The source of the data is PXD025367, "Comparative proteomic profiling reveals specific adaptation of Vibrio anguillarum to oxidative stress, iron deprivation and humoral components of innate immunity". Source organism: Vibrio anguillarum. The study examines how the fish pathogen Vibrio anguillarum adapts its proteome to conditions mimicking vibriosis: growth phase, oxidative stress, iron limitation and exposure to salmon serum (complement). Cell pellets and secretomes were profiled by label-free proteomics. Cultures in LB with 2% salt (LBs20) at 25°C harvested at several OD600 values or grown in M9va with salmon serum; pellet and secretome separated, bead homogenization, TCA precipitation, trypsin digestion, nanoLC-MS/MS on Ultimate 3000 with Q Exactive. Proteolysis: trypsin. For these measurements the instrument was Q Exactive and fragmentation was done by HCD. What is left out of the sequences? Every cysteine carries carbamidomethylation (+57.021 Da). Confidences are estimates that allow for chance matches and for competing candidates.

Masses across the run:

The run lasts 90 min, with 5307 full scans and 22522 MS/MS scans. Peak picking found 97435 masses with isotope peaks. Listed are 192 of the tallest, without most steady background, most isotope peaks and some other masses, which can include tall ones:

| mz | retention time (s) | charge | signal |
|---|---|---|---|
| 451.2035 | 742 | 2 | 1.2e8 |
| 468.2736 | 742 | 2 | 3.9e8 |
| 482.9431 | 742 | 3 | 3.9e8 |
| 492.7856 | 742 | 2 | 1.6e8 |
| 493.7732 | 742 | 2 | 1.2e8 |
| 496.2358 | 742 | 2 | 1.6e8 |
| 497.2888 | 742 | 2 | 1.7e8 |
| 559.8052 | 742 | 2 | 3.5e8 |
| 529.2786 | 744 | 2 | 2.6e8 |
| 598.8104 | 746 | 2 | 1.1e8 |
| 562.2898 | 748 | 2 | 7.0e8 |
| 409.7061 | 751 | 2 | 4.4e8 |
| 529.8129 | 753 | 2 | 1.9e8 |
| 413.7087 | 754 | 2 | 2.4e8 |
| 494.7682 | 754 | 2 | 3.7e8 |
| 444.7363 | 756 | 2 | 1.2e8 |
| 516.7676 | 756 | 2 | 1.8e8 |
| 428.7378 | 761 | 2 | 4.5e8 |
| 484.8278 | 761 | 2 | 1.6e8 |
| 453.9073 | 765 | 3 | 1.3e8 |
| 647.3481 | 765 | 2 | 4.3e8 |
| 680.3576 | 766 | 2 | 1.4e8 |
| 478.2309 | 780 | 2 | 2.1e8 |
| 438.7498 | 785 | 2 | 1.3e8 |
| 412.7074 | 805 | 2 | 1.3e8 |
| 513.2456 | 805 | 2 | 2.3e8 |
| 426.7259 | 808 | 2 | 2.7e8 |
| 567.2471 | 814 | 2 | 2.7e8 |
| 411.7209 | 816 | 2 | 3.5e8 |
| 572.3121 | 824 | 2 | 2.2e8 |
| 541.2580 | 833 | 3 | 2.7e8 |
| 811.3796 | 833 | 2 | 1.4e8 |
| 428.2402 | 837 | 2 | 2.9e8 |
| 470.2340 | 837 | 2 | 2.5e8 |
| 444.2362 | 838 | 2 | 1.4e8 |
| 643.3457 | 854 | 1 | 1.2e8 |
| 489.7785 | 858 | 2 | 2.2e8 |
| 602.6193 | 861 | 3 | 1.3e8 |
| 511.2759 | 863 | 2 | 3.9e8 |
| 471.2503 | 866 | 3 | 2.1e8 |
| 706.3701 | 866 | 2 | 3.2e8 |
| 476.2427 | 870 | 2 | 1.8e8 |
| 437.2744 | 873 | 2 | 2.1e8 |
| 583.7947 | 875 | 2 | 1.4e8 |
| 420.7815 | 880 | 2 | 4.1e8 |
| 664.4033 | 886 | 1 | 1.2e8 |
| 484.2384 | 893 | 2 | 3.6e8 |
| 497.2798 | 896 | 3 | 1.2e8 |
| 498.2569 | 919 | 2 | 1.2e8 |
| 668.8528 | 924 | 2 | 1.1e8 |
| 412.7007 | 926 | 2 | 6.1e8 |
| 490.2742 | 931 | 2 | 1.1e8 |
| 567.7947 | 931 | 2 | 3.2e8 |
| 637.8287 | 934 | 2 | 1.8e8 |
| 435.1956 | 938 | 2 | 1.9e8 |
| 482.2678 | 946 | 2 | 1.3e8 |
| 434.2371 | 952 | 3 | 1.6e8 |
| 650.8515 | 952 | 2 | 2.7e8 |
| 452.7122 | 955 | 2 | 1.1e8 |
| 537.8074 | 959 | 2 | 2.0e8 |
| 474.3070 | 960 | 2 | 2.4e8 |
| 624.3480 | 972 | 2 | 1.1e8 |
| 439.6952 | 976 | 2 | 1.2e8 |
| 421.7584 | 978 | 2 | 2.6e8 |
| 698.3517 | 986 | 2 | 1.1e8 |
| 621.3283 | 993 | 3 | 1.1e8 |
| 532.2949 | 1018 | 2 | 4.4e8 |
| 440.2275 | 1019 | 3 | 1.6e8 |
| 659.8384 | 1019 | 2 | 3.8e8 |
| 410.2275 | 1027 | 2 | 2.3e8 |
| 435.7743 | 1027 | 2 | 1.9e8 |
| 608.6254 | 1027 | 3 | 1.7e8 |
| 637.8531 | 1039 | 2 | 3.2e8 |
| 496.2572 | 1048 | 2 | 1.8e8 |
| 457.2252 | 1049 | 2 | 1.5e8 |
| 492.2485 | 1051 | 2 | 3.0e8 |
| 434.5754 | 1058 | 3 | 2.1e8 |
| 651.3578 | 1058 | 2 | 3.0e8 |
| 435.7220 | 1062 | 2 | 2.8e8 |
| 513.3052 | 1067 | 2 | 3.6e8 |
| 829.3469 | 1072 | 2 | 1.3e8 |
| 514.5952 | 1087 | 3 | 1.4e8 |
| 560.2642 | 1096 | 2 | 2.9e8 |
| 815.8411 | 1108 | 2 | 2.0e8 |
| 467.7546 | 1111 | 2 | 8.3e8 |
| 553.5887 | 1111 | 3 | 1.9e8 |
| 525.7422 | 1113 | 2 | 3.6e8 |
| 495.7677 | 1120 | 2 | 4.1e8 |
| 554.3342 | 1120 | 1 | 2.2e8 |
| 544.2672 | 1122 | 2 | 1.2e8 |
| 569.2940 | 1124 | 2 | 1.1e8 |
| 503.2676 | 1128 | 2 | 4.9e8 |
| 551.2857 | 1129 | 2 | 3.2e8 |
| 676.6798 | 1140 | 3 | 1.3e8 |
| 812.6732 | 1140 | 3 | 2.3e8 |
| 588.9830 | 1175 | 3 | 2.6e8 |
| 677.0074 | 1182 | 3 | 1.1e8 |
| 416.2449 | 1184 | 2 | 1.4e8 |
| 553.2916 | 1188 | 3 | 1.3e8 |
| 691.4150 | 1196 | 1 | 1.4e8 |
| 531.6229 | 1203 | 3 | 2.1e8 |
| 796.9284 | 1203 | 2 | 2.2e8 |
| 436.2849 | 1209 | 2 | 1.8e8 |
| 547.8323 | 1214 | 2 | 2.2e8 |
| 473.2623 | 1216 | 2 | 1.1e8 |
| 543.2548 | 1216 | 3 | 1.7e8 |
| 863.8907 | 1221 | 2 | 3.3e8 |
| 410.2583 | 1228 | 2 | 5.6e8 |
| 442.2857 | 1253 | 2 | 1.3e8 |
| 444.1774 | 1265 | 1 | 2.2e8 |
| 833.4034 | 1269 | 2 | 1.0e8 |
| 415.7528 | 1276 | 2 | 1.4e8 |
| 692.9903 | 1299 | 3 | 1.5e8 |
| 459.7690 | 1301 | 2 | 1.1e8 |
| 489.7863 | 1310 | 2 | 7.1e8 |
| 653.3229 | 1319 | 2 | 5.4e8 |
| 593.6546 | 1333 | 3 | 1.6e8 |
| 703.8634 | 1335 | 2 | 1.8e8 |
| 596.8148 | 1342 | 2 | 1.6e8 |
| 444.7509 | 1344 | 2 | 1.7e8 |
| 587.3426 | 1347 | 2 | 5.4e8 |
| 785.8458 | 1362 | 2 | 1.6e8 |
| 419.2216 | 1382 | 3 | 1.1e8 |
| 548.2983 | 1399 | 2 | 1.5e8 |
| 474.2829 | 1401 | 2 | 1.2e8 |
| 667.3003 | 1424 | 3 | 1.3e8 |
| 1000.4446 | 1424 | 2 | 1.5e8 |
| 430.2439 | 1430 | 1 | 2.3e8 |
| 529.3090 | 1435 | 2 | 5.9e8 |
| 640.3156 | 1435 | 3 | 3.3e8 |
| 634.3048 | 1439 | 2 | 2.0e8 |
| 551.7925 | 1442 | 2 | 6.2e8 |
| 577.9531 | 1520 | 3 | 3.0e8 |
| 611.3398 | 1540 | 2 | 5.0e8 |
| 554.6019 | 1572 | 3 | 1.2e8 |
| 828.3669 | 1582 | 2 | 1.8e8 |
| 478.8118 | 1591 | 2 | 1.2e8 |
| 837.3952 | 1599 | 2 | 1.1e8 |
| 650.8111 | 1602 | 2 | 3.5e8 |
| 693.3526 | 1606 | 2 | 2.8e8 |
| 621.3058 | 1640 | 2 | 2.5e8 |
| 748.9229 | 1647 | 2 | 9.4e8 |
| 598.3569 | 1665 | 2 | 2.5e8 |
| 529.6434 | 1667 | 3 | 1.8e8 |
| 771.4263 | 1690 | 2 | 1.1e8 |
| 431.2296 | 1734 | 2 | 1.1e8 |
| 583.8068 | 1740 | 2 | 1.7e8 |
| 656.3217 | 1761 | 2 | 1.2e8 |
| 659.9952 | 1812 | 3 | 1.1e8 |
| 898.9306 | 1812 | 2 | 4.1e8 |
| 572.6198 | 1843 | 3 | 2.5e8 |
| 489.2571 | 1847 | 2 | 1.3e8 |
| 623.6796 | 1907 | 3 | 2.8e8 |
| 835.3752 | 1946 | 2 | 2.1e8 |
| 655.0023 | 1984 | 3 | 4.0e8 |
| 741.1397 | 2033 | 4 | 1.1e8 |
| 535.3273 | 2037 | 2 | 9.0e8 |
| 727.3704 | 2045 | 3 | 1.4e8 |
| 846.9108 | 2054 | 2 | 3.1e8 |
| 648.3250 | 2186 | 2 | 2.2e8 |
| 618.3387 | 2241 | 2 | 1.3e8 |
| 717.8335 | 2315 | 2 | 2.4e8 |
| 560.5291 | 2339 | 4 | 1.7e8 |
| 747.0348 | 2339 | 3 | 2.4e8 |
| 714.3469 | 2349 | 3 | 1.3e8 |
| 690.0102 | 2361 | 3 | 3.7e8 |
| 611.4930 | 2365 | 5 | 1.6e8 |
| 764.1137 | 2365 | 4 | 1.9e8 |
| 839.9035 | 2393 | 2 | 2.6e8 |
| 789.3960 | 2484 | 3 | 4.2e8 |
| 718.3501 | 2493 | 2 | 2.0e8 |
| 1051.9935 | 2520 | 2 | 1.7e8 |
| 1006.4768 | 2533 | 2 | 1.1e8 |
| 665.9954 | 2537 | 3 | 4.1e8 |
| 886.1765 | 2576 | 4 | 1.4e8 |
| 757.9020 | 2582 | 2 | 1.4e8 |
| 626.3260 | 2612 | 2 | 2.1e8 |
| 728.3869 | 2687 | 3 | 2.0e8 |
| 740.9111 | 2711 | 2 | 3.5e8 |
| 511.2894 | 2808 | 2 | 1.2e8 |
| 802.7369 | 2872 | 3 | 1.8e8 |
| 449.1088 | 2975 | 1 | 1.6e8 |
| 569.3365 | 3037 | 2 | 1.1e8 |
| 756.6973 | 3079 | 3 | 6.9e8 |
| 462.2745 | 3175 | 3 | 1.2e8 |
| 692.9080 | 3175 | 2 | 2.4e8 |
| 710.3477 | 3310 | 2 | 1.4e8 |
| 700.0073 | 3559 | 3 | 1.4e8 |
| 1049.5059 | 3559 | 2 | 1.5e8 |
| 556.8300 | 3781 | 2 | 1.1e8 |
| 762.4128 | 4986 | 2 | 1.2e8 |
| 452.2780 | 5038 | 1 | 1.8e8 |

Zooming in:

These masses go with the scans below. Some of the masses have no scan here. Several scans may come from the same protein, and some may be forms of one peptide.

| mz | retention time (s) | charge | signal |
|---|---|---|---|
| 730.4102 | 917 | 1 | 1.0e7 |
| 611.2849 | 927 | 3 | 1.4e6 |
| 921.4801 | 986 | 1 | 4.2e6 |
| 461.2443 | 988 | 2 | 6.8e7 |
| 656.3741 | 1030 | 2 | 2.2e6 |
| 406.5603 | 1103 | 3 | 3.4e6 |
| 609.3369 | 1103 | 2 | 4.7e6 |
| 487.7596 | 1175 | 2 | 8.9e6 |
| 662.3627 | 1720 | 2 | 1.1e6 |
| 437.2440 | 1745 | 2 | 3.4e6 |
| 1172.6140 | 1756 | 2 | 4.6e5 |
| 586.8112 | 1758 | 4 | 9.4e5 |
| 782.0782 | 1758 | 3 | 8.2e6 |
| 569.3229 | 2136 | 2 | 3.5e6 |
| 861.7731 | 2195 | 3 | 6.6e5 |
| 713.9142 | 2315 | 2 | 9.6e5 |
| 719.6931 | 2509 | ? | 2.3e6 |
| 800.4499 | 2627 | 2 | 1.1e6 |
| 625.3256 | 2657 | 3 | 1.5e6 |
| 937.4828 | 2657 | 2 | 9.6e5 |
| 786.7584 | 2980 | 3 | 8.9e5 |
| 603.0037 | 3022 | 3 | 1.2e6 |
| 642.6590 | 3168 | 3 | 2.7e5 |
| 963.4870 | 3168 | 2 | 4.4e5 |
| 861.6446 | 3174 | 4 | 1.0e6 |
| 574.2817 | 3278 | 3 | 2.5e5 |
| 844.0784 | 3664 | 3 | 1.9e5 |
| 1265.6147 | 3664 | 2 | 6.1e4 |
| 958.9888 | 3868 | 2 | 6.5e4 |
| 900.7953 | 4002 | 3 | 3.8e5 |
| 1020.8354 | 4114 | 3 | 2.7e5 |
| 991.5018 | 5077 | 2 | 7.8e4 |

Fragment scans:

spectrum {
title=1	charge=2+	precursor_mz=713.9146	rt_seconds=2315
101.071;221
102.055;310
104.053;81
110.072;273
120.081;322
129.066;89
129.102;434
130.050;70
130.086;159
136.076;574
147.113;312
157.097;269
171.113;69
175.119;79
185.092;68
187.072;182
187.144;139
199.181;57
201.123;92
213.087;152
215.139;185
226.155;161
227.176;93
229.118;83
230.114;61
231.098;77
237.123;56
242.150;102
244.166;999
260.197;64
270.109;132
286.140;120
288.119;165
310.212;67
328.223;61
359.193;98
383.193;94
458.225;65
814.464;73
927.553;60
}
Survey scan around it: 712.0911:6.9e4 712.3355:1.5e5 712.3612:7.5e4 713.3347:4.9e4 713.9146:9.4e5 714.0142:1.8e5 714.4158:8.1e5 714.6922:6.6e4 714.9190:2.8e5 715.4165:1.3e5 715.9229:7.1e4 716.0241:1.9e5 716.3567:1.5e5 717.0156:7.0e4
Proposed sequence: VGETLLLQTLDPK
How sure: 99%
Source protein: DNA topoisomerase 1 (topA, A0ABR9Z524)
Ion assignments:
101.07 → imm Q
102.06 → imm E
129.10 → a(2)
130.09 → y(1)-NH3
147.11 → y(1)
157.10 → b(2)
226.16 → y(2)-H2O
244.17 → y(2)
270.11 → int(GET-H2O)
286.14 → b(3)
288.12 → int(GET)
310.21 → int(TLL-H2O)
328.22 → int(TLL)
359.19 → y(3)
458.23 → int(QTLD)
814.46 → y(7)
927.55 → y(8)

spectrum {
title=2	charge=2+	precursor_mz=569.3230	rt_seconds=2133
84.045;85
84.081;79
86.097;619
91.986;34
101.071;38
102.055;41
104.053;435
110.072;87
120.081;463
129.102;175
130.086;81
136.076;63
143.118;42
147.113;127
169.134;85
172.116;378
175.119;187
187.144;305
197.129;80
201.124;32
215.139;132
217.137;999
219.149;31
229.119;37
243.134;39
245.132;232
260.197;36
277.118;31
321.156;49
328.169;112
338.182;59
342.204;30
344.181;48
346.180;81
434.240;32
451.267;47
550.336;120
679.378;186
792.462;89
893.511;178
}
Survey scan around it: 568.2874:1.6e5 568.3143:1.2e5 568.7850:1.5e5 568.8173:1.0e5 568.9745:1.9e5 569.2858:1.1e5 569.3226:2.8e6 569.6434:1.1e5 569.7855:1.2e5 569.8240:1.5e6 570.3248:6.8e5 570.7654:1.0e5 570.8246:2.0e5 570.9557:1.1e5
Proposed sequence: not identified

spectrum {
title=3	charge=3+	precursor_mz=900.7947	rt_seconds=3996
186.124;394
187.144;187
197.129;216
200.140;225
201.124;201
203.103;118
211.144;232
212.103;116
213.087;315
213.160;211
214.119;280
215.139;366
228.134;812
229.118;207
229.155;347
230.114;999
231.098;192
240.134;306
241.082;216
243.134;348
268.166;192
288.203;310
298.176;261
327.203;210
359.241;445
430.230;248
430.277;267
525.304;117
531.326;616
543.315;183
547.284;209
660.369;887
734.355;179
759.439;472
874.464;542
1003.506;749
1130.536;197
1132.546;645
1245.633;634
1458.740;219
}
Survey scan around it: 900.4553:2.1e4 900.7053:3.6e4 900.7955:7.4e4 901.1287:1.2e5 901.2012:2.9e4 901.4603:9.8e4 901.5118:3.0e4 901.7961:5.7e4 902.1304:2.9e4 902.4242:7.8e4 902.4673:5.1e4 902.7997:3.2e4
Proposed sequence: TTINLGDEEGVINVLEEDVETAALR
How sure: 99%
Source protein: DNA topoisomerase 1 (topA, A0ABR9Z524)
Ion assignments:
186.12 → int(NV-CO)
187.14 → int(TI-CO)
197.13 → int(TI-H2O)
200.14 → int(IN-CO)
201.12 → int(VE-CO)
203.10 → b(2)
213.09 → int(ET-H2O)
213.16 → int(VI)
214.12 → int(NV)
215.14 → int(TI)
228.13 → int(IN)
229.12 → int(VE)
231.10 → int(ET)
243.13 → int(LE)
288.20 → y(2)
298.18 → b(3)-H2O
327.20 → int(VIN)
359.24 → y(3)
430.23 → b(4)
430.28 → y(4)
525.30 → b(5)-H2O
531.33 → y(5)
543.32 → b(5)
660.37 → y(6)
759.44 → y(7)
874.46 → y(8)
1003.51 → y(9)
1132.55 → y(10)
1245.63 → y(11)
1458.74 → y(13)

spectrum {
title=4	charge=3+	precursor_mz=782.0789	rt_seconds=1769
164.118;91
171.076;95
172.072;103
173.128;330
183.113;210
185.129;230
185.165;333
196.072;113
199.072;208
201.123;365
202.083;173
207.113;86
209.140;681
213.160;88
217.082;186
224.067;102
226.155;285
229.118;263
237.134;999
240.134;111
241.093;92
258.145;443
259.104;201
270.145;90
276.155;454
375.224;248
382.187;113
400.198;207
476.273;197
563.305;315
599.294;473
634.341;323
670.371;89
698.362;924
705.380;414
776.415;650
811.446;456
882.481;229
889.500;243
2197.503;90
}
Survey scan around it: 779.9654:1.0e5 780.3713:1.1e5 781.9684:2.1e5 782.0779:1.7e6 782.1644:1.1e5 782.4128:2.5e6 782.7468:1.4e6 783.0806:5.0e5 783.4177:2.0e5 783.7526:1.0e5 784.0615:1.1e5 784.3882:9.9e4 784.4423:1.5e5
Proposed sequence: HVYAQVIASNGSEVIAAASTVEK
How sure: 99%
Source protein: Large ribosomal subunit protein uL18 (rplR, A0A191W6I2)
Ion assignments:
172.07 → int(NG)
173.13 → int(TV-CO)
183.11 → int(TV-H2O)
185.13 → int(IA)
185.17 → int(VI-CO)
199.07 → int(SE-H2O)
201.12 → int(TV)
202.08 → int(SN)
209.14 → a(2)
213.16 → int(VI)
217.08 → int(SE)
229.12 → int(EV)
237.13 → b(2)
241.09 → int(SNG-H2O)
258.15 → y(2)-H2O
259.10 → int(SNG)
276.16 → y(2)
375.22 → y(3)
382.19 → b(3)-H2O
400.20 → b(3)
476.27 → y(4)
563.31 → y(5)
599.29 → b(5)
634.34 → y(6)
670.37 → a(6)
698.36 → b(6)
705.38 → y(7)
776.42 → y(8)
811.45 → b(7)
882.48 → b(8)
889.50 → y(9)

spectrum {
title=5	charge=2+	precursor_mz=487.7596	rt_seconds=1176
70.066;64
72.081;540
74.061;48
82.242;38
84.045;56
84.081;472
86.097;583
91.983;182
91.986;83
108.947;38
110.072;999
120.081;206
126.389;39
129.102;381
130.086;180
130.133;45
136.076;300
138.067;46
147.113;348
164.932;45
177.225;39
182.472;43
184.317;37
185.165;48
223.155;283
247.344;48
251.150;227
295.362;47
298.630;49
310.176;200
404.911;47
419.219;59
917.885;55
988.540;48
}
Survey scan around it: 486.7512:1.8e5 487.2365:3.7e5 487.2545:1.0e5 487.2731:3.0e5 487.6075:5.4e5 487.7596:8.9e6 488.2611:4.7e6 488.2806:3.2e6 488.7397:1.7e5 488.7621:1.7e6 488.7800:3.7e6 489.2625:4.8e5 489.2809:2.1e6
Proposed sequence: not identified

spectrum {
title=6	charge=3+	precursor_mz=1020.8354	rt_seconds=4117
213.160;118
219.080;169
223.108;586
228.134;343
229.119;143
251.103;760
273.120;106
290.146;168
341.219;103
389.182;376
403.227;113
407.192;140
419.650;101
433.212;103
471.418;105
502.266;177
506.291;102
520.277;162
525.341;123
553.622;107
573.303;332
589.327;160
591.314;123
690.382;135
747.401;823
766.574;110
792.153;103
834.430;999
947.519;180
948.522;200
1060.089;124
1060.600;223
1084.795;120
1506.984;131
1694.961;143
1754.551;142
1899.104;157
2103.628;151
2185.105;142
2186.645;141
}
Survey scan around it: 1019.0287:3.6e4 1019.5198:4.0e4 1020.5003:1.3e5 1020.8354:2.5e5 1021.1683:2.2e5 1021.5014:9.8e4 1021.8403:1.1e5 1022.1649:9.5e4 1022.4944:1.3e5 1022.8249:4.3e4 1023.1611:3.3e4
Proposed sequence: SYVGLAGCEEFNQSMVNLLLSGTSVLDR via the M+1 peak
How sure: 85%
Source protein: Aspartate/tyrosine/aromatic aminotransferase (EAY46_19155, A0ABR9ZAQ7)
Ion assignments:
213.16 → int(VL)
219.08 → int(SM)
223.11 → a(2)
228.13 → int(NL)
229.12 → int(LD)
251.10 → b(2)
273.12 → y(2)-NH3
290.15 → y(2)
341.22 → int(NLL)
389.18 → b(4)-H2O
403.23 → y(3)
407.19 → b(4)
502.27 → b(5)-H2O
520.28 → b(5)
573.30 → b(6)-H2O
589.33 → y(5)
591.31 → b(6)
690.38 → y(6)
747.40 → y(7)
834.43 → y(8)
947.52 → y(9)
948.52 → y(9) isotope
1060.60 → y(10)

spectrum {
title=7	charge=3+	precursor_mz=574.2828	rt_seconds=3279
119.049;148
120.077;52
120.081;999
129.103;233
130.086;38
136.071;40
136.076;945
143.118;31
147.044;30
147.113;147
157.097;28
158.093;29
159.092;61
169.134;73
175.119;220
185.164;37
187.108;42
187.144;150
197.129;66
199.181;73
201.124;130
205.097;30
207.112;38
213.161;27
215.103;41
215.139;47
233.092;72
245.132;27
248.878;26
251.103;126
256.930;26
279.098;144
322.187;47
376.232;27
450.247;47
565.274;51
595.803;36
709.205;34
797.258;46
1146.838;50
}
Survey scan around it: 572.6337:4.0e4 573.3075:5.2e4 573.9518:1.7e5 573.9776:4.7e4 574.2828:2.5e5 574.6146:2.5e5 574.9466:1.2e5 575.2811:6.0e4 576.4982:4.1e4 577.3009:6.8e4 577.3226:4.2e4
Proposed sequence: unassigned

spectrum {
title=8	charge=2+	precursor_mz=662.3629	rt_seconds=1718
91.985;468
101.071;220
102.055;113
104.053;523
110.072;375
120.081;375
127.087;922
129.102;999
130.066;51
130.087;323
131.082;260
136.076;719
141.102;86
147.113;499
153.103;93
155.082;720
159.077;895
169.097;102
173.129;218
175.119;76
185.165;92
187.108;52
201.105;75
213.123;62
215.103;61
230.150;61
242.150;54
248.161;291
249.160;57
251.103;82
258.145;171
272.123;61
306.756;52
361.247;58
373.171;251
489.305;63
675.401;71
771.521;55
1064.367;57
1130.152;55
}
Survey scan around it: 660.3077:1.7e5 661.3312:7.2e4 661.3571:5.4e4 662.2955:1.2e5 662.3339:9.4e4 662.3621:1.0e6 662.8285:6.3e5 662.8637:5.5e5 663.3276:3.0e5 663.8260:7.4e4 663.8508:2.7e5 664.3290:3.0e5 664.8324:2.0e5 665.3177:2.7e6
Proposed sequence: TGVDYISVGALTK
How sure: 99%
Source protein: Nicotinate-nucleotide pyrophosphorylase [carboxylating] (ERJ77_11790, A0AAW4BEN3)
Ion assignments:
129.10 → y(1)-H2O
130.09 → y(1)-NH3
131.08 → a(2)
136.08 → imm Y
147.11 → y(1)
159.08 → b(2)
230.15 → a(3)
242.15 → int(GAL)
248.16 → y(2)
258.15 → b(3)
272.12 → int(GVD)
361.25 → y(3)
373.17 → b(4)
489.31 → y(5)
675.40 → y(7)

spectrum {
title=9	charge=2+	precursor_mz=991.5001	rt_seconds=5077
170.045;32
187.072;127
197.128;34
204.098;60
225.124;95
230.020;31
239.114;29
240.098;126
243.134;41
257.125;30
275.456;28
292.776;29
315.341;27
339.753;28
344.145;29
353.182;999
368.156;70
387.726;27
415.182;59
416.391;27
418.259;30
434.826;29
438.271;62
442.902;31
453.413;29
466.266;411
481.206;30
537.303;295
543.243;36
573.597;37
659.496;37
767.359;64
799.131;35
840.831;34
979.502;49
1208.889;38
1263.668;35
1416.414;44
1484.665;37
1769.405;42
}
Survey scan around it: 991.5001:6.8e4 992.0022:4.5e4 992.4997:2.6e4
Proposed sequence: [-17.0265]-QLQLADDLVMALEQQVNA
How sure: 90%
Source protein: Tellurite resistance TerB family protein (DYL72_12010, A0A191W2A0)
Ion assignments:
187.07 → y(2)-NH3
197.13 → a(2)
204.10 → y(2)
225.12 → b(2)
243.13 → int(LE)
257.13 → int(QQ)
344.15 → int(DDL)
353.18 → b(3)
415.18 → int(LADD)
438.27 → a(4)
466.27 → b(4)
537.30 → b(5)
767.36 → b(7)
979.50 → b(9)

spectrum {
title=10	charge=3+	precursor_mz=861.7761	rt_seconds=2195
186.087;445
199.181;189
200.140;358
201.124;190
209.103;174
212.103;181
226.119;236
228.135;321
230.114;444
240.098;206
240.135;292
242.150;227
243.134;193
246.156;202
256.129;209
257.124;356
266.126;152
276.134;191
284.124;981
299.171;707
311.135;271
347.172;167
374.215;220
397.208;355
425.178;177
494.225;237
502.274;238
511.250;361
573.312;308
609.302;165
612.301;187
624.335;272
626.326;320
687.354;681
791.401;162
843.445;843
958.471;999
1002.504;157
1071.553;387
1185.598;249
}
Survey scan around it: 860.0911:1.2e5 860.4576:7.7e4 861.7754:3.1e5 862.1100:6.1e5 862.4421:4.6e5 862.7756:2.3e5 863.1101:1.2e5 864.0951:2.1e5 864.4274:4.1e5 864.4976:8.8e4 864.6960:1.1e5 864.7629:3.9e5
Proposed sequence: NAIQQAFQTPGELNIDGVNAQQAR
How sure: 90%
Source protein: DNA topoisomerase 1 (topA, A0ABR9Z524)
Ion assignments:
186.09 → b(2)
200.14 → int(LN-CO)
212.10 → int(QT-H2O)
228.14 → int(LN)
230.11 → int(QT)
242.15 → int(IQ)
243.13 → int(EL)
246.16 → y(2)
256.13 → int(TPG)
257.12 → int(QQ)
276.13 → int(FQ)
284.12 → int(PGE)
299.17 → b(3)
347.17 → int(QAF)
374.22 → y(3)
397.21 → int(PGEL)
502.27 → y(4)
511.25 → int(PGELN)
573.31 → y(5)
609.30 → b(6)-NH3
624.34 → int(PGELNI)
626.33 → b(6)
687.35 → y(6)
791.40 → y(15) 2+
843.45 → y(8)
958.47 → y(9)
1002.50 → b(9)
1071.55 → y(10)
1185.60 → y(11)

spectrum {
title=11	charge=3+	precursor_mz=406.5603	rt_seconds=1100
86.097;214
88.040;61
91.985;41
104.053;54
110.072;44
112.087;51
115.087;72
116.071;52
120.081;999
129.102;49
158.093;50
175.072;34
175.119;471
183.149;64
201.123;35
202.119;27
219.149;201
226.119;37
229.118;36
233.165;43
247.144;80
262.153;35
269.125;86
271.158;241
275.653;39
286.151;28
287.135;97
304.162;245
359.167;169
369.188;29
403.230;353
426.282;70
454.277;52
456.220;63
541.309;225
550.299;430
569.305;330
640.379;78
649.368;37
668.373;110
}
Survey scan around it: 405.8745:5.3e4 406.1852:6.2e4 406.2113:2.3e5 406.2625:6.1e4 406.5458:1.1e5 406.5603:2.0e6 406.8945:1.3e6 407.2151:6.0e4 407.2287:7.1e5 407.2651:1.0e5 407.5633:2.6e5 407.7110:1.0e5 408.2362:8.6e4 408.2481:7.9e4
Proposed sequence: DSRPIVFVER
How sure: 99%
Source protein: Penicillin-binding protein activator LpoB (lpoB, A0ABR9Z0C2)
Ion assignments:
86.10 → imm L/I
88.04 → a(1)
112.09 → imm R-NH3
120.08 → imm F
158.09 → y(1)-NH3
175.07 → a(2)
175.12 → y(1)
201.12 → int(VE-CO)
202.12 → y(3) 2+
219.15 → int(VF-CO)
229.12 → int(VE)
247.14 → int(VF)
275.65 → y(4) 2+
286.15 → y(2)-H2O
287.14 → y(2)-NH3
304.16 → y(2)
359.17 → b(3)
403.23 → y(3)
454.28 → int(SRPI)
456.22 → b(4)
541.31 → a(5)
550.30 → y(4)
569.31 → b(5)
640.38 → a(6)
649.37 → y(5)
668.37 → b(6)

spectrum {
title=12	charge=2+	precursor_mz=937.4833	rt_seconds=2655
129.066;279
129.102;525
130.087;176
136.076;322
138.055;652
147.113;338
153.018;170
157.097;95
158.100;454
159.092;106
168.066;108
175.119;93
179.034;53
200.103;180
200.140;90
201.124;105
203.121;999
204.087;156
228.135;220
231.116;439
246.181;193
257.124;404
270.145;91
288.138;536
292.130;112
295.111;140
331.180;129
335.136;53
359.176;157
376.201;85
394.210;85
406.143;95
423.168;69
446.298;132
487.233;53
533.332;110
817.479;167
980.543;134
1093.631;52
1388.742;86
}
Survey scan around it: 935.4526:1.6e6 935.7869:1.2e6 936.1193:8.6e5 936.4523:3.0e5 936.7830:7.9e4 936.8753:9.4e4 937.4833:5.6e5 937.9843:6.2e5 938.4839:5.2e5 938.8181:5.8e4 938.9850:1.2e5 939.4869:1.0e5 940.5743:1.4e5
Proposed sequence: MVGAQYMLYGNLSSIVK
How sure: 99%
Source protein: Penicillin-binding protein activator LpoB (lpoB, A0ABR9Z0C2)
Ion assignments:
129.07 → int(GA)
129.10 → y(1)-H2O
130.09 → y(1)-NH3
136.08 → imm Y
147.11 → y(1)
157.10 → int(VG)
200.10 → int(AQ)
200.14 → int(NL-CO)
201.12 → int(LS)
203.12 → a(2)
228.14 → int(NL)
231.12 → b(2)
246.18 → y(2)
257.12 → int(GAQ)
288.14 → b(3)
292.13 → int(QY)
295.11 → int(YM)
331.18 → a(4)
335.14 → int(YGN)
359.18 → b(4)
423.17 → int(QYM)
446.30 → y(4)
487.23 → b(5)
533.33 → y(5)
817.48 → y(8)
980.54 → y(9)
1093.63 → y(10)

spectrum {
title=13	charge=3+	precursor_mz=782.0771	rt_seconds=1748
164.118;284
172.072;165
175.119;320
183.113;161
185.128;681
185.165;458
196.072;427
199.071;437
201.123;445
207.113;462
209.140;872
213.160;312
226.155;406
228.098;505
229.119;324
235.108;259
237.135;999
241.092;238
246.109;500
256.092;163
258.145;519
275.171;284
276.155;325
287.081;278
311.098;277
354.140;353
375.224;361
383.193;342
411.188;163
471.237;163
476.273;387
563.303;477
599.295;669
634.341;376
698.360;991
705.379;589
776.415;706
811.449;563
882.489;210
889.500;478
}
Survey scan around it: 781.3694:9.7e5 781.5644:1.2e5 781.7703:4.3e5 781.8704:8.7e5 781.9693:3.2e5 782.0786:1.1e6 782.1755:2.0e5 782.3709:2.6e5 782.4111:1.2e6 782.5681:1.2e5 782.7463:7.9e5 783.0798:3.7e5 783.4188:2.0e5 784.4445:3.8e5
The same precursor as scan 4 and at about the same time. Shared peaks include scan 4's y(2), y(3), y(4), y(5), y(6), y(7), y(8) and y(9).
Proposed sequence: HVYAQVIASNGSEVIAAASTVEK
How sure: 99%
Source protein: Large ribosomal subunit protein uL18 (rplR, A0A191W6I2)
Ion assignments:
172.07 → int(NG)
183.11 → int(TV-H2O)
185.13 → int(IA)
185.17 → int(VI-CO)
201.12 → int(TV)
207.11 → int(YA-CO)
209.14 → a(2)
213.16 → int(VI)
229.12 → int(EV)
235.11 → int(YA)
237.14 → b(2)
258.15 → y(2)-H2O
276.16 → y(2)
375.22 → y(3)
471.24 → b(4)
476.27 → y(4)
563.30 → y(5)
599.30 → b(5)
634.34 → y(6)
698.36 → b(6)
705.38 → y(7)
776.42 → y(8)
811.45 → b(7)
882.49 → b(8)
889.50 → y(9)

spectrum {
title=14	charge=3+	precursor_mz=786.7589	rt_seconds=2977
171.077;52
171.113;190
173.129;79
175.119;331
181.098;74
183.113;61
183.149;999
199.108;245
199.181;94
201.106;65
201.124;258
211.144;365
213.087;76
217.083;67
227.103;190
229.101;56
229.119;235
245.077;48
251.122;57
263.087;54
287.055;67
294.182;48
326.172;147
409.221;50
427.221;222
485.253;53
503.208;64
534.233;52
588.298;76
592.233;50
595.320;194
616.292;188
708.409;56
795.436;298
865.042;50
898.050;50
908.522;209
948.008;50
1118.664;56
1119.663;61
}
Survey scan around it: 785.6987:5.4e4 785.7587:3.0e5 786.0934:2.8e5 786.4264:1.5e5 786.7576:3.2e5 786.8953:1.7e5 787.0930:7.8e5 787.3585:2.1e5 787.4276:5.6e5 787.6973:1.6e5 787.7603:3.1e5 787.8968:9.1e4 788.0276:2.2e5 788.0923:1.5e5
Proposed sequence: MFSHLPTPTLDPILSLSVAYR
How sure: 90%
Source protein: Aspartate/tyrosine/aromatic aminotransferase (EAY46_19155, A0ABR9ZAQ7)
Ion assignments:
175.12 → y(1)
251.12 → a(2)
326.17 → int(LDP)
409.22 → y(3)
427.22 → int(PTLD)
485.25 → int(FSHL)
503.21 → b(4)
588.30 → a(5)
595.32 → y(5)
616.29 → b(5)
708.41 → y(6)
795.44 → y(7)
908.52 → y(8)
1118.66 → y(10)
1119.66 → y(10) isotope

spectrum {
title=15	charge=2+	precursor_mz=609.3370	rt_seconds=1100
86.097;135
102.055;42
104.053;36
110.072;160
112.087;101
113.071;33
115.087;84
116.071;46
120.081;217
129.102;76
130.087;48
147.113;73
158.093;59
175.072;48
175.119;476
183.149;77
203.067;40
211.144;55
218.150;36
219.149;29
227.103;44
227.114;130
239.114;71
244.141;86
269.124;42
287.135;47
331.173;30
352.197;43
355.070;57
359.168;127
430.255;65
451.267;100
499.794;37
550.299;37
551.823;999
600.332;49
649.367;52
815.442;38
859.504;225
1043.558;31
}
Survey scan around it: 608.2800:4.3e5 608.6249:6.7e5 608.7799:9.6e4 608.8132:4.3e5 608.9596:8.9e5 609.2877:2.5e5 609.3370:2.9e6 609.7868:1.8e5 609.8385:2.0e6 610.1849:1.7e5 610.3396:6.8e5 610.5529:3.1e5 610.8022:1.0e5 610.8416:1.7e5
Same neutral mass as scan 11, at another charge and at about the same time. The peaks in common include that scan's b(3), y(1), y(4) and y(5).
Proposed sequence: DSRPIVFVER
How sure: 99%
Source protein: Penicillin-binding protein activator LpoB (lpoB, A0ABR9Z0C2)
Ion assignments:
86.10 → imm L/I
102.06 → imm E
112.09 → imm R-NH3
120.08 → imm F
158.09 → y(1)-NH3
175.07 → a(2)
175.12 → y(1)
183.15 → int(PI-CO)
203.07 → b(2)
211.14 → int(PI)
244.14 → int(SR)
287.14 → y(2)-NH3
331.17 → a(3)
359.17 → b(3)
430.26 → y(7) 2+
499.79 → y(8)-NH3 2+
550.30 → y(4)
551.82 → y(9) 2+
600.33 → p-H2O 2+
649.37 → y(5)
815.44 → b(7)
859.50 → y(7)
1043.56 → b(9)

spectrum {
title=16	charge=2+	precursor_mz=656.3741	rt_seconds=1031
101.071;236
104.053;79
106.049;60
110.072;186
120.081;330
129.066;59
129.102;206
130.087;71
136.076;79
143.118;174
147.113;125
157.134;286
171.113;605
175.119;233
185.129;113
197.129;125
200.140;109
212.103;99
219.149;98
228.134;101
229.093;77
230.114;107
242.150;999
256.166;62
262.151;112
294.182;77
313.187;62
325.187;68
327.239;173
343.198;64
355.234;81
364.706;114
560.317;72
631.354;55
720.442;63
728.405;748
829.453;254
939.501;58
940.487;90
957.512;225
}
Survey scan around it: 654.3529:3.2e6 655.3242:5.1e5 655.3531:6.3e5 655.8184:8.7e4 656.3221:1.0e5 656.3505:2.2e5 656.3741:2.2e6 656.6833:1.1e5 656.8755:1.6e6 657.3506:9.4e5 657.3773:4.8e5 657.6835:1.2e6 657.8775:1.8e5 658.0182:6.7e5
Proposed sequence: VAAIQTPGASGALR
How sure: 99%
Source protein: Aspartate/tyrosine/aromatic aminotransferase (EAY46_19155, A0ABR9ZAQ7)
Ion assignments:
101.07 → imm Q
129.07 → int(GA)
143.12 → a(2)
157.13 → int(AI-CO)
171.11 → b(2)
175.12 → y(1)
185.13 → int(AI)
212.10 → int(QT-H2O)
230.11 → int(QT)
242.15 → b(3)
256.17 → int(AAI)
313.19 → int(AIQ)
325.19 → int(IQT-H2O)
327.24 → a(4)
343.20 → int(IQT)
355.23 → b(4)
364.71 → y(8) 2+
631.35 → y(7)
728.41 → y(8)
829.45 → y(9)
939.50 → y(10)-H2O
940.49 → y(10)-NH3
957.51 → y(10)

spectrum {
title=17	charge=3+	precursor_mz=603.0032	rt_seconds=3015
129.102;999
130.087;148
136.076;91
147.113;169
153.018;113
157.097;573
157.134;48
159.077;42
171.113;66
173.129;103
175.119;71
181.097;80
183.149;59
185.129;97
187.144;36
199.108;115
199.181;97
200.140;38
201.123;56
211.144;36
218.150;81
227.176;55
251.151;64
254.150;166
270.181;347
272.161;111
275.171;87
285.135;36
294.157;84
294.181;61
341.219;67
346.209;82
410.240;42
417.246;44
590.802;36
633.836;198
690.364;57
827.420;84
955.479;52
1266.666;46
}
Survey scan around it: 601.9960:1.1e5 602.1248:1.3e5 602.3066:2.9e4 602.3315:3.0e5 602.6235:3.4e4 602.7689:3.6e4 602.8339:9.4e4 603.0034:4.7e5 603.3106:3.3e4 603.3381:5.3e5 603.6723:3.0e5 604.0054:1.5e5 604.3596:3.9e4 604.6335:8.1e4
Proposed sequence: no reliable match

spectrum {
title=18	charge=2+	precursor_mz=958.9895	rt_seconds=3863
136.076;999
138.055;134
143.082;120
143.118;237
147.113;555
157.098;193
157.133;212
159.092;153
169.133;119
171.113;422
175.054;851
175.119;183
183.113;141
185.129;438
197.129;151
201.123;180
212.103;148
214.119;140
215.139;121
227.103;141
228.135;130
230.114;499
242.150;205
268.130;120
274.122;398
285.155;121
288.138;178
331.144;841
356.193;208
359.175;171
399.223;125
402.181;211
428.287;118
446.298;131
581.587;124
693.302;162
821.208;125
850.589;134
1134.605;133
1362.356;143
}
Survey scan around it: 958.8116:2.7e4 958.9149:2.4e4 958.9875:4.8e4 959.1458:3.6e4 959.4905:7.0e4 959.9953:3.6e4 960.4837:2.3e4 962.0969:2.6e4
Proposed sequence: [+43.0058]-MVGAQYMLYGNLSSIVK
How sure: 40%
Source protein: Penicillin-binding protein activator LpoB (lpoB, A0ABR9Z0C2), if the peptide is right
Ion assignments:
136.08 → imm Y
147.11 → y(1)
157.10 → int(VG)
175.05 → b(1)
183.11 → int(LS-H2O)
201.12 → int(LS)
228.14 → int(NL)
274.12 → b(2)
285.16 → int(GNL)
331.14 → b(3)
356.19 → int(VGAQ)
402.18 → b(4)
428.29 → y(4)-H2O
446.30 → y(4)
693.30 → b(6)

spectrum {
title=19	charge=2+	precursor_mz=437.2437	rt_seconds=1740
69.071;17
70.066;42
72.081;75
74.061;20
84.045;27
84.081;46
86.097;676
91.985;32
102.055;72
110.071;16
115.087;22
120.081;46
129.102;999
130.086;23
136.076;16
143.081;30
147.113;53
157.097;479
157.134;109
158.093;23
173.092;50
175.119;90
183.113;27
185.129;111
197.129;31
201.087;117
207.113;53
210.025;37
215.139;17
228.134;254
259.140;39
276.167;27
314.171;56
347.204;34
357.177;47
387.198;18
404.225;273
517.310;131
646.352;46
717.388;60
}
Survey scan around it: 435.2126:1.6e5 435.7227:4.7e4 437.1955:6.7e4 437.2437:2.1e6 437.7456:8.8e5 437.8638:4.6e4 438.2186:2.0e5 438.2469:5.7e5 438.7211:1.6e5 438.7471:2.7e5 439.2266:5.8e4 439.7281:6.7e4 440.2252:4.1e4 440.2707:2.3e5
Proposed sequence: [+43.0058]-IAELGATR
How sure: 90%
Source protein: Large ribosomal subunit protein uL18 (rplR, A0A191W6I2)
Ion assignments:
74.06 → imm T
84.05 → imm E-H2O
86.10 → imm L/I
102.06 → imm E
129.10 → a(1)
157.10 → b(1)
158.09 → y(1)-NH3
173.09 → int(AT)
175.12 → y(1)
201.09 → int(AE)
228.13 → b(2)
259.14 → y(2)-NH3
276.17 → y(2)
314.17 → int(AEL)
347.20 → y(3)
357.18 → b(3)
387.20 → y(4)-NH3
404.23 → y(4)
517.31 → y(5)
646.35 → y(6)
717.39 → y(7)

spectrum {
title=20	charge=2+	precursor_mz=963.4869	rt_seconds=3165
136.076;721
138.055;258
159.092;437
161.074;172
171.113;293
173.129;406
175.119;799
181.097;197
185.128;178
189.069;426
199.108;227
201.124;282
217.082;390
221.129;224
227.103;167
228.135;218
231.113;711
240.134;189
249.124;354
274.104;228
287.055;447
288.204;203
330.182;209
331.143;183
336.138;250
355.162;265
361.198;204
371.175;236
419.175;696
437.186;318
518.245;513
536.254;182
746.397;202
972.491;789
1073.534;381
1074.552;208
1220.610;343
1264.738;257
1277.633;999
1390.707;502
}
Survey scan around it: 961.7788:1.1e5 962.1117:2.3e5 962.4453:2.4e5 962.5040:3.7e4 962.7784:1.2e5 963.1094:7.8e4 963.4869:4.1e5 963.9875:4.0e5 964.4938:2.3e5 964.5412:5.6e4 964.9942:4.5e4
Proposed sequence: GMFTVLGFTPEQMAQLR
How sure: 99%
Source protein: Aspartate/tyrosine/aromatic aminotransferase (EAY46_19155, A0ABR9ZAQ7)
Ion assignments:
161.07 → a(2)
171.11 → int(LG)
173.13 → int(TV-CO)
175.12 → y(1)
181.10 → int(TP-H2O)
189.07 → b(2)
199.11 → int(TP)
201.12 → int(TV)
221.13 → int(FT-CO)
227.10 → int(PE)
231.11 → int(FT-H2O)
249.12 → int(FT)
288.20 → y(2)
331.14 → int(QMA)
336.14 → b(3)
355.16 → int(PEQ)
419.18 → b(4)-H2O
437.19 → b(4)
518.25 → b(5)-H2O
536.25 → b(5)
746.40 → y(6)
972.49 → y(8)
1073.53 → y(9)
1220.61 → y(10)
1277.63 → y(11)
1390.71 → y(12)

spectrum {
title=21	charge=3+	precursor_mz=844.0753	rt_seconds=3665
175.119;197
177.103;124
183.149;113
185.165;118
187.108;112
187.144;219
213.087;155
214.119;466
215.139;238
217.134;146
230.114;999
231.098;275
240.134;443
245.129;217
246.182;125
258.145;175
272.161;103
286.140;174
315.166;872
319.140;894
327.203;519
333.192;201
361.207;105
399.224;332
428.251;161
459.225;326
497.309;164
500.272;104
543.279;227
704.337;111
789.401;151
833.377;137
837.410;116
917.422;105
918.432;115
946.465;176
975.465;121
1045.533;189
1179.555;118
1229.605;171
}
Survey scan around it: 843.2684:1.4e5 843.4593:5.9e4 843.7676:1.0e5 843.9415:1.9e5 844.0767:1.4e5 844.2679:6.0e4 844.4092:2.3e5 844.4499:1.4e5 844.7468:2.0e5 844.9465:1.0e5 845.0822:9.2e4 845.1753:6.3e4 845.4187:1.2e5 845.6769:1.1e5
Proposed sequence: NGFIPFVDVAYQGFGEGLEEDVK
How sure: 90%
Source protein: Aspartate/tyrosine/aromatic aminotransferase (EAY46_19155, A0ABR9ZAQ7)
Ion assignments:
246.18 → y(2)
319.14 → b(3)
361.21 → y(3)
789.40 → y(7)
975.47 → y(9)
1179.56 → y(11)

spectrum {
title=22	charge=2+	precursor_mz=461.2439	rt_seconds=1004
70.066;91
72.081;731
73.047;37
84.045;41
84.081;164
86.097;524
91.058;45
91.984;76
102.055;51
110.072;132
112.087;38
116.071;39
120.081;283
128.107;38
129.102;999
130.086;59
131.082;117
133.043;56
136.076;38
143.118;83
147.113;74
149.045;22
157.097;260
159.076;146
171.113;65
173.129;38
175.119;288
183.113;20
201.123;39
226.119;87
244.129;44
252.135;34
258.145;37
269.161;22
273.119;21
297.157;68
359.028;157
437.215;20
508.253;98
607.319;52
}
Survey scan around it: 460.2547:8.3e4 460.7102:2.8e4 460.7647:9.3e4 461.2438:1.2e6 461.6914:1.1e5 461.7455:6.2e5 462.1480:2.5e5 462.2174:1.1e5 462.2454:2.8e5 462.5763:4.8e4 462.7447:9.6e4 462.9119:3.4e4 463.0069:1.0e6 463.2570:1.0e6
Proposed sequence: GVSAVAFDR
How sure: 99%
Source protein: Large ribosomal subunit protein uL18 (rplR, A0A191W6I2)
Ion assignments:
72.08 → imm V
112.09 → imm R-NH3
120.08 → imm F
129.10 → a(2)
131.08 → int(SA-CO)
143.12 → int(AV-CO)
157.10 → b(2)
159.08 → int(SA)
171.11 → int(AV)
175.12 → y(1)
226.12 → b(3)-H2O
244.13 → b(3)
258.15 → int(VSA)
273.12 → y(2)-NH3
297.16 → b(4)-H2O
437.22 → y(3)
508.25 → y(4)
607.32 → y(5)

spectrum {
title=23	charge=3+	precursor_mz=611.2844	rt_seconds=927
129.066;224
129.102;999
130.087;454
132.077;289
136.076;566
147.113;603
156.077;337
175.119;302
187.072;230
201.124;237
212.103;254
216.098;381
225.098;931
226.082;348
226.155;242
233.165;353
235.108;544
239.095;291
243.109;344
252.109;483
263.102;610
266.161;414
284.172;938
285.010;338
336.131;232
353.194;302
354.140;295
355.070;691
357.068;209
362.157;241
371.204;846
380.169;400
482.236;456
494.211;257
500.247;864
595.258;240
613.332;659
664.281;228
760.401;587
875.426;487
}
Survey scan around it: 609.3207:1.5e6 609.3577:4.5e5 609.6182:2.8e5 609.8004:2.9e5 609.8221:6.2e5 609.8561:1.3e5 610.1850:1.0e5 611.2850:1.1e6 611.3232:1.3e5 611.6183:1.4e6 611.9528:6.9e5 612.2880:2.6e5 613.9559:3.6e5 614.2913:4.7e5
Proposed sequence: NQHNTSQFDFIESHK
How sure: 99%
Source protein: Aspartate/tyrosine/aromatic aminotransferase (EAY46_19155, A0ABR9ZAQ7)
Ion assignments:
129.10 → y(1)-H2O
130.09 → y(1)-NH3
147.11 → y(1)
216.10 → int(NT)
225.10 → b(2)-H2O
226.08 → b(2)-NH3
235.11 → int(FD-CO)
239.10 → b(4)-NH3 2+
243.11 → b(2)
252.11 → int(HN)
263.10 → int(FD)
266.16 → y(2)-H2O
284.17 → y(2)
336.13 → int(ESH-H2O)
353.19 → y(3)-H2O
354.14 → int(ESH)
362.16 → b(3)-H2O
371.20 → y(3)
380.17 → b(3)
482.24 → y(4)-H2O
494.21 → b(4)
500.25 → y(4)
595.26 → b(5)
613.33 → y(5)
664.28 → b(6)-H2O
760.40 → y(6)
875.43 → y(7)

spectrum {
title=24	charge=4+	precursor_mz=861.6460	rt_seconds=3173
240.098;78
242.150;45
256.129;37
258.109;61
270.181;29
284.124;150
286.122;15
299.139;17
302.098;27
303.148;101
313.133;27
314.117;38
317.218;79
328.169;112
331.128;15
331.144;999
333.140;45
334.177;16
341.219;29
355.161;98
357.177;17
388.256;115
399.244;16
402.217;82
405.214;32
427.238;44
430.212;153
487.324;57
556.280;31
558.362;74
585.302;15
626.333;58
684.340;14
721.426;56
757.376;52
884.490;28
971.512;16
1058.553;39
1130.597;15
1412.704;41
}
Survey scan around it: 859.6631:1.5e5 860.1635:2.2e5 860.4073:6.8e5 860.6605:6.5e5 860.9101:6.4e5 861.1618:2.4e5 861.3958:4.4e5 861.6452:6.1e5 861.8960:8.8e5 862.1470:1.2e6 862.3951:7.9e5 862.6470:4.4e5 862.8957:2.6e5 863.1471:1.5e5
Proposed sequence: no reliable match

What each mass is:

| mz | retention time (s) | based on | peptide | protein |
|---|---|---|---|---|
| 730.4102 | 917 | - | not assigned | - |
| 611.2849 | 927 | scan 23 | NQHNTSQFDFIESHK | Aspartate/tyrosine/aromatic aminotransferase (A0ABR9ZAQ7) |
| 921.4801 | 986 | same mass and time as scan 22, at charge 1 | GVSAVAFDR | rplR |
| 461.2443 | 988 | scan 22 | GVSAVAFDR | rplR |
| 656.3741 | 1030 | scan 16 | VAAIQTPGASGALR | Aspartate/tyrosine/aromatic aminotransferase (A0ABR9ZAQ7) |
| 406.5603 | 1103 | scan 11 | DSRPIVFVER | lpoB |
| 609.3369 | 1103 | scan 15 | DSRPIVFVER | lpoB |
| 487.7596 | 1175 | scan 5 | not assigned | - |
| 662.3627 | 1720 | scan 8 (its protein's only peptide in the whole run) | TGVDYISVGALTK | Nicotinate-nucleotide pyrophosphorylase [carboxylating] (A0AAW4BEN3) (rests on one peptide) |
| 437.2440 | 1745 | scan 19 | [+43.0058]-IAELGATR | rplR |
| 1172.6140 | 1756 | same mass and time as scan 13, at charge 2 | HVYAQVIASNGSEVIAAASTVEK | rplR |
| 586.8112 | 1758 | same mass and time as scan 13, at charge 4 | HVYAQVIASNGSEVIAAASTVEK | rplR |
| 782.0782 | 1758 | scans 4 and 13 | HVYAQVIASNGSEVIAAASTVEK | rplR |
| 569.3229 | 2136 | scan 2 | not assigned | - |
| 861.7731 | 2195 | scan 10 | NAIQQAFQTPGELNIDGVNAQQAR | topA |
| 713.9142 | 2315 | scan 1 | VGETLLLQTLDPK | topA |
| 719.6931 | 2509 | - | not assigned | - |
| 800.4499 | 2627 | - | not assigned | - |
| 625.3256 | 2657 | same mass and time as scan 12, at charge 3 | MVGAQYMLYGNLSSIVK | lpoB |
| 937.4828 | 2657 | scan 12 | MVGAQYMLYGNLSSIVK | lpoB |
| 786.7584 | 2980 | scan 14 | MFSHLPTPTLDPILSLSVAYR | Aspartate/tyrosine/aromatic aminotransferase (A0ABR9ZAQ7) |
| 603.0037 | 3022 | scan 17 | not assigned | - |
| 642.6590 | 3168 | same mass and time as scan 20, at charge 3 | GMFTVLGFTPEQMAQLR | Aspartate/tyrosine/aromatic aminotransferase (A0ABR9ZAQ7) |
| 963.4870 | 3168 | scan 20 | GMFTVLGFTPEQMAQLR | Aspartate/tyrosine/aromatic aminotransferase (A0ABR9ZAQ7) |
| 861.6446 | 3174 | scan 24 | not assigned | - |
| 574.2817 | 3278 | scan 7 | not assigned | - |
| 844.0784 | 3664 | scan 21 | NGFIPFVDVAYQGFGEGLEEDVK | Aspartate/tyrosine/aromatic aminotransferase (A0ABR9ZAQ7) |
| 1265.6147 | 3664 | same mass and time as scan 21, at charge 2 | NGFIPFVDVAYQGFGEGLEEDVK | Aspartate/tyrosine/aromatic aminotransferase (A0ABR9ZAQ7) |
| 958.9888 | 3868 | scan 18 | [+43.0058]-MVGAQYMLYGNLSSIVK (only a guess) | lpoB, if the peptide is right |
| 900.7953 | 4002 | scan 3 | TTINLGDEEGVINVLEEDVETAALR | topA |
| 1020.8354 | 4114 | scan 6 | SYVGLAGCEEFNQSMVNLLLSGTSVLDR via the M+1 peak | Aspartate/tyrosine/aromatic aminotransferase (A0ABR9ZAQ7) |
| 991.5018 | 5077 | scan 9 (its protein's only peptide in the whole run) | [-17.0265]-QLQLADDLVMALEQQVNA | Tellurite resistance TerB family protein (A0A191W2A0) (rests on one peptide) |

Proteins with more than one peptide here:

- Scans 1, 3 and 10: 3 peptides of DNA topoisomerase 1 (topA, A0ABR9Z524). These scans cover residues 152-175, 461-473 and 638-662 of its 876 residues.
- Scans 4, 13, 19 and 22: 3 peptides of Large ribosomal subunit protein uL18 (rplR, A0A191W6I2). These scans cover residues 18-25, 34-56 and 86-94 of its 117 residues.
- Scans 6, 14, 16, 20, 21 and 23: 6 peptides of Aspartate/tyrosine/aromatic aminotransferase (EAY46_19155, A0ABR9ZAQ7). These scans cover residues 1-21, 64-105, 201-223 and 328-359 of its 393 residues.
- Scans 11, 12 and 15: 2 peptides of Penicillin-binding protein activator LpoB (lpoB, A0ABR9Z0C2). These scans cover residues 65-74 and 137-153 of its 196 residues. Scan 18 may belong here too.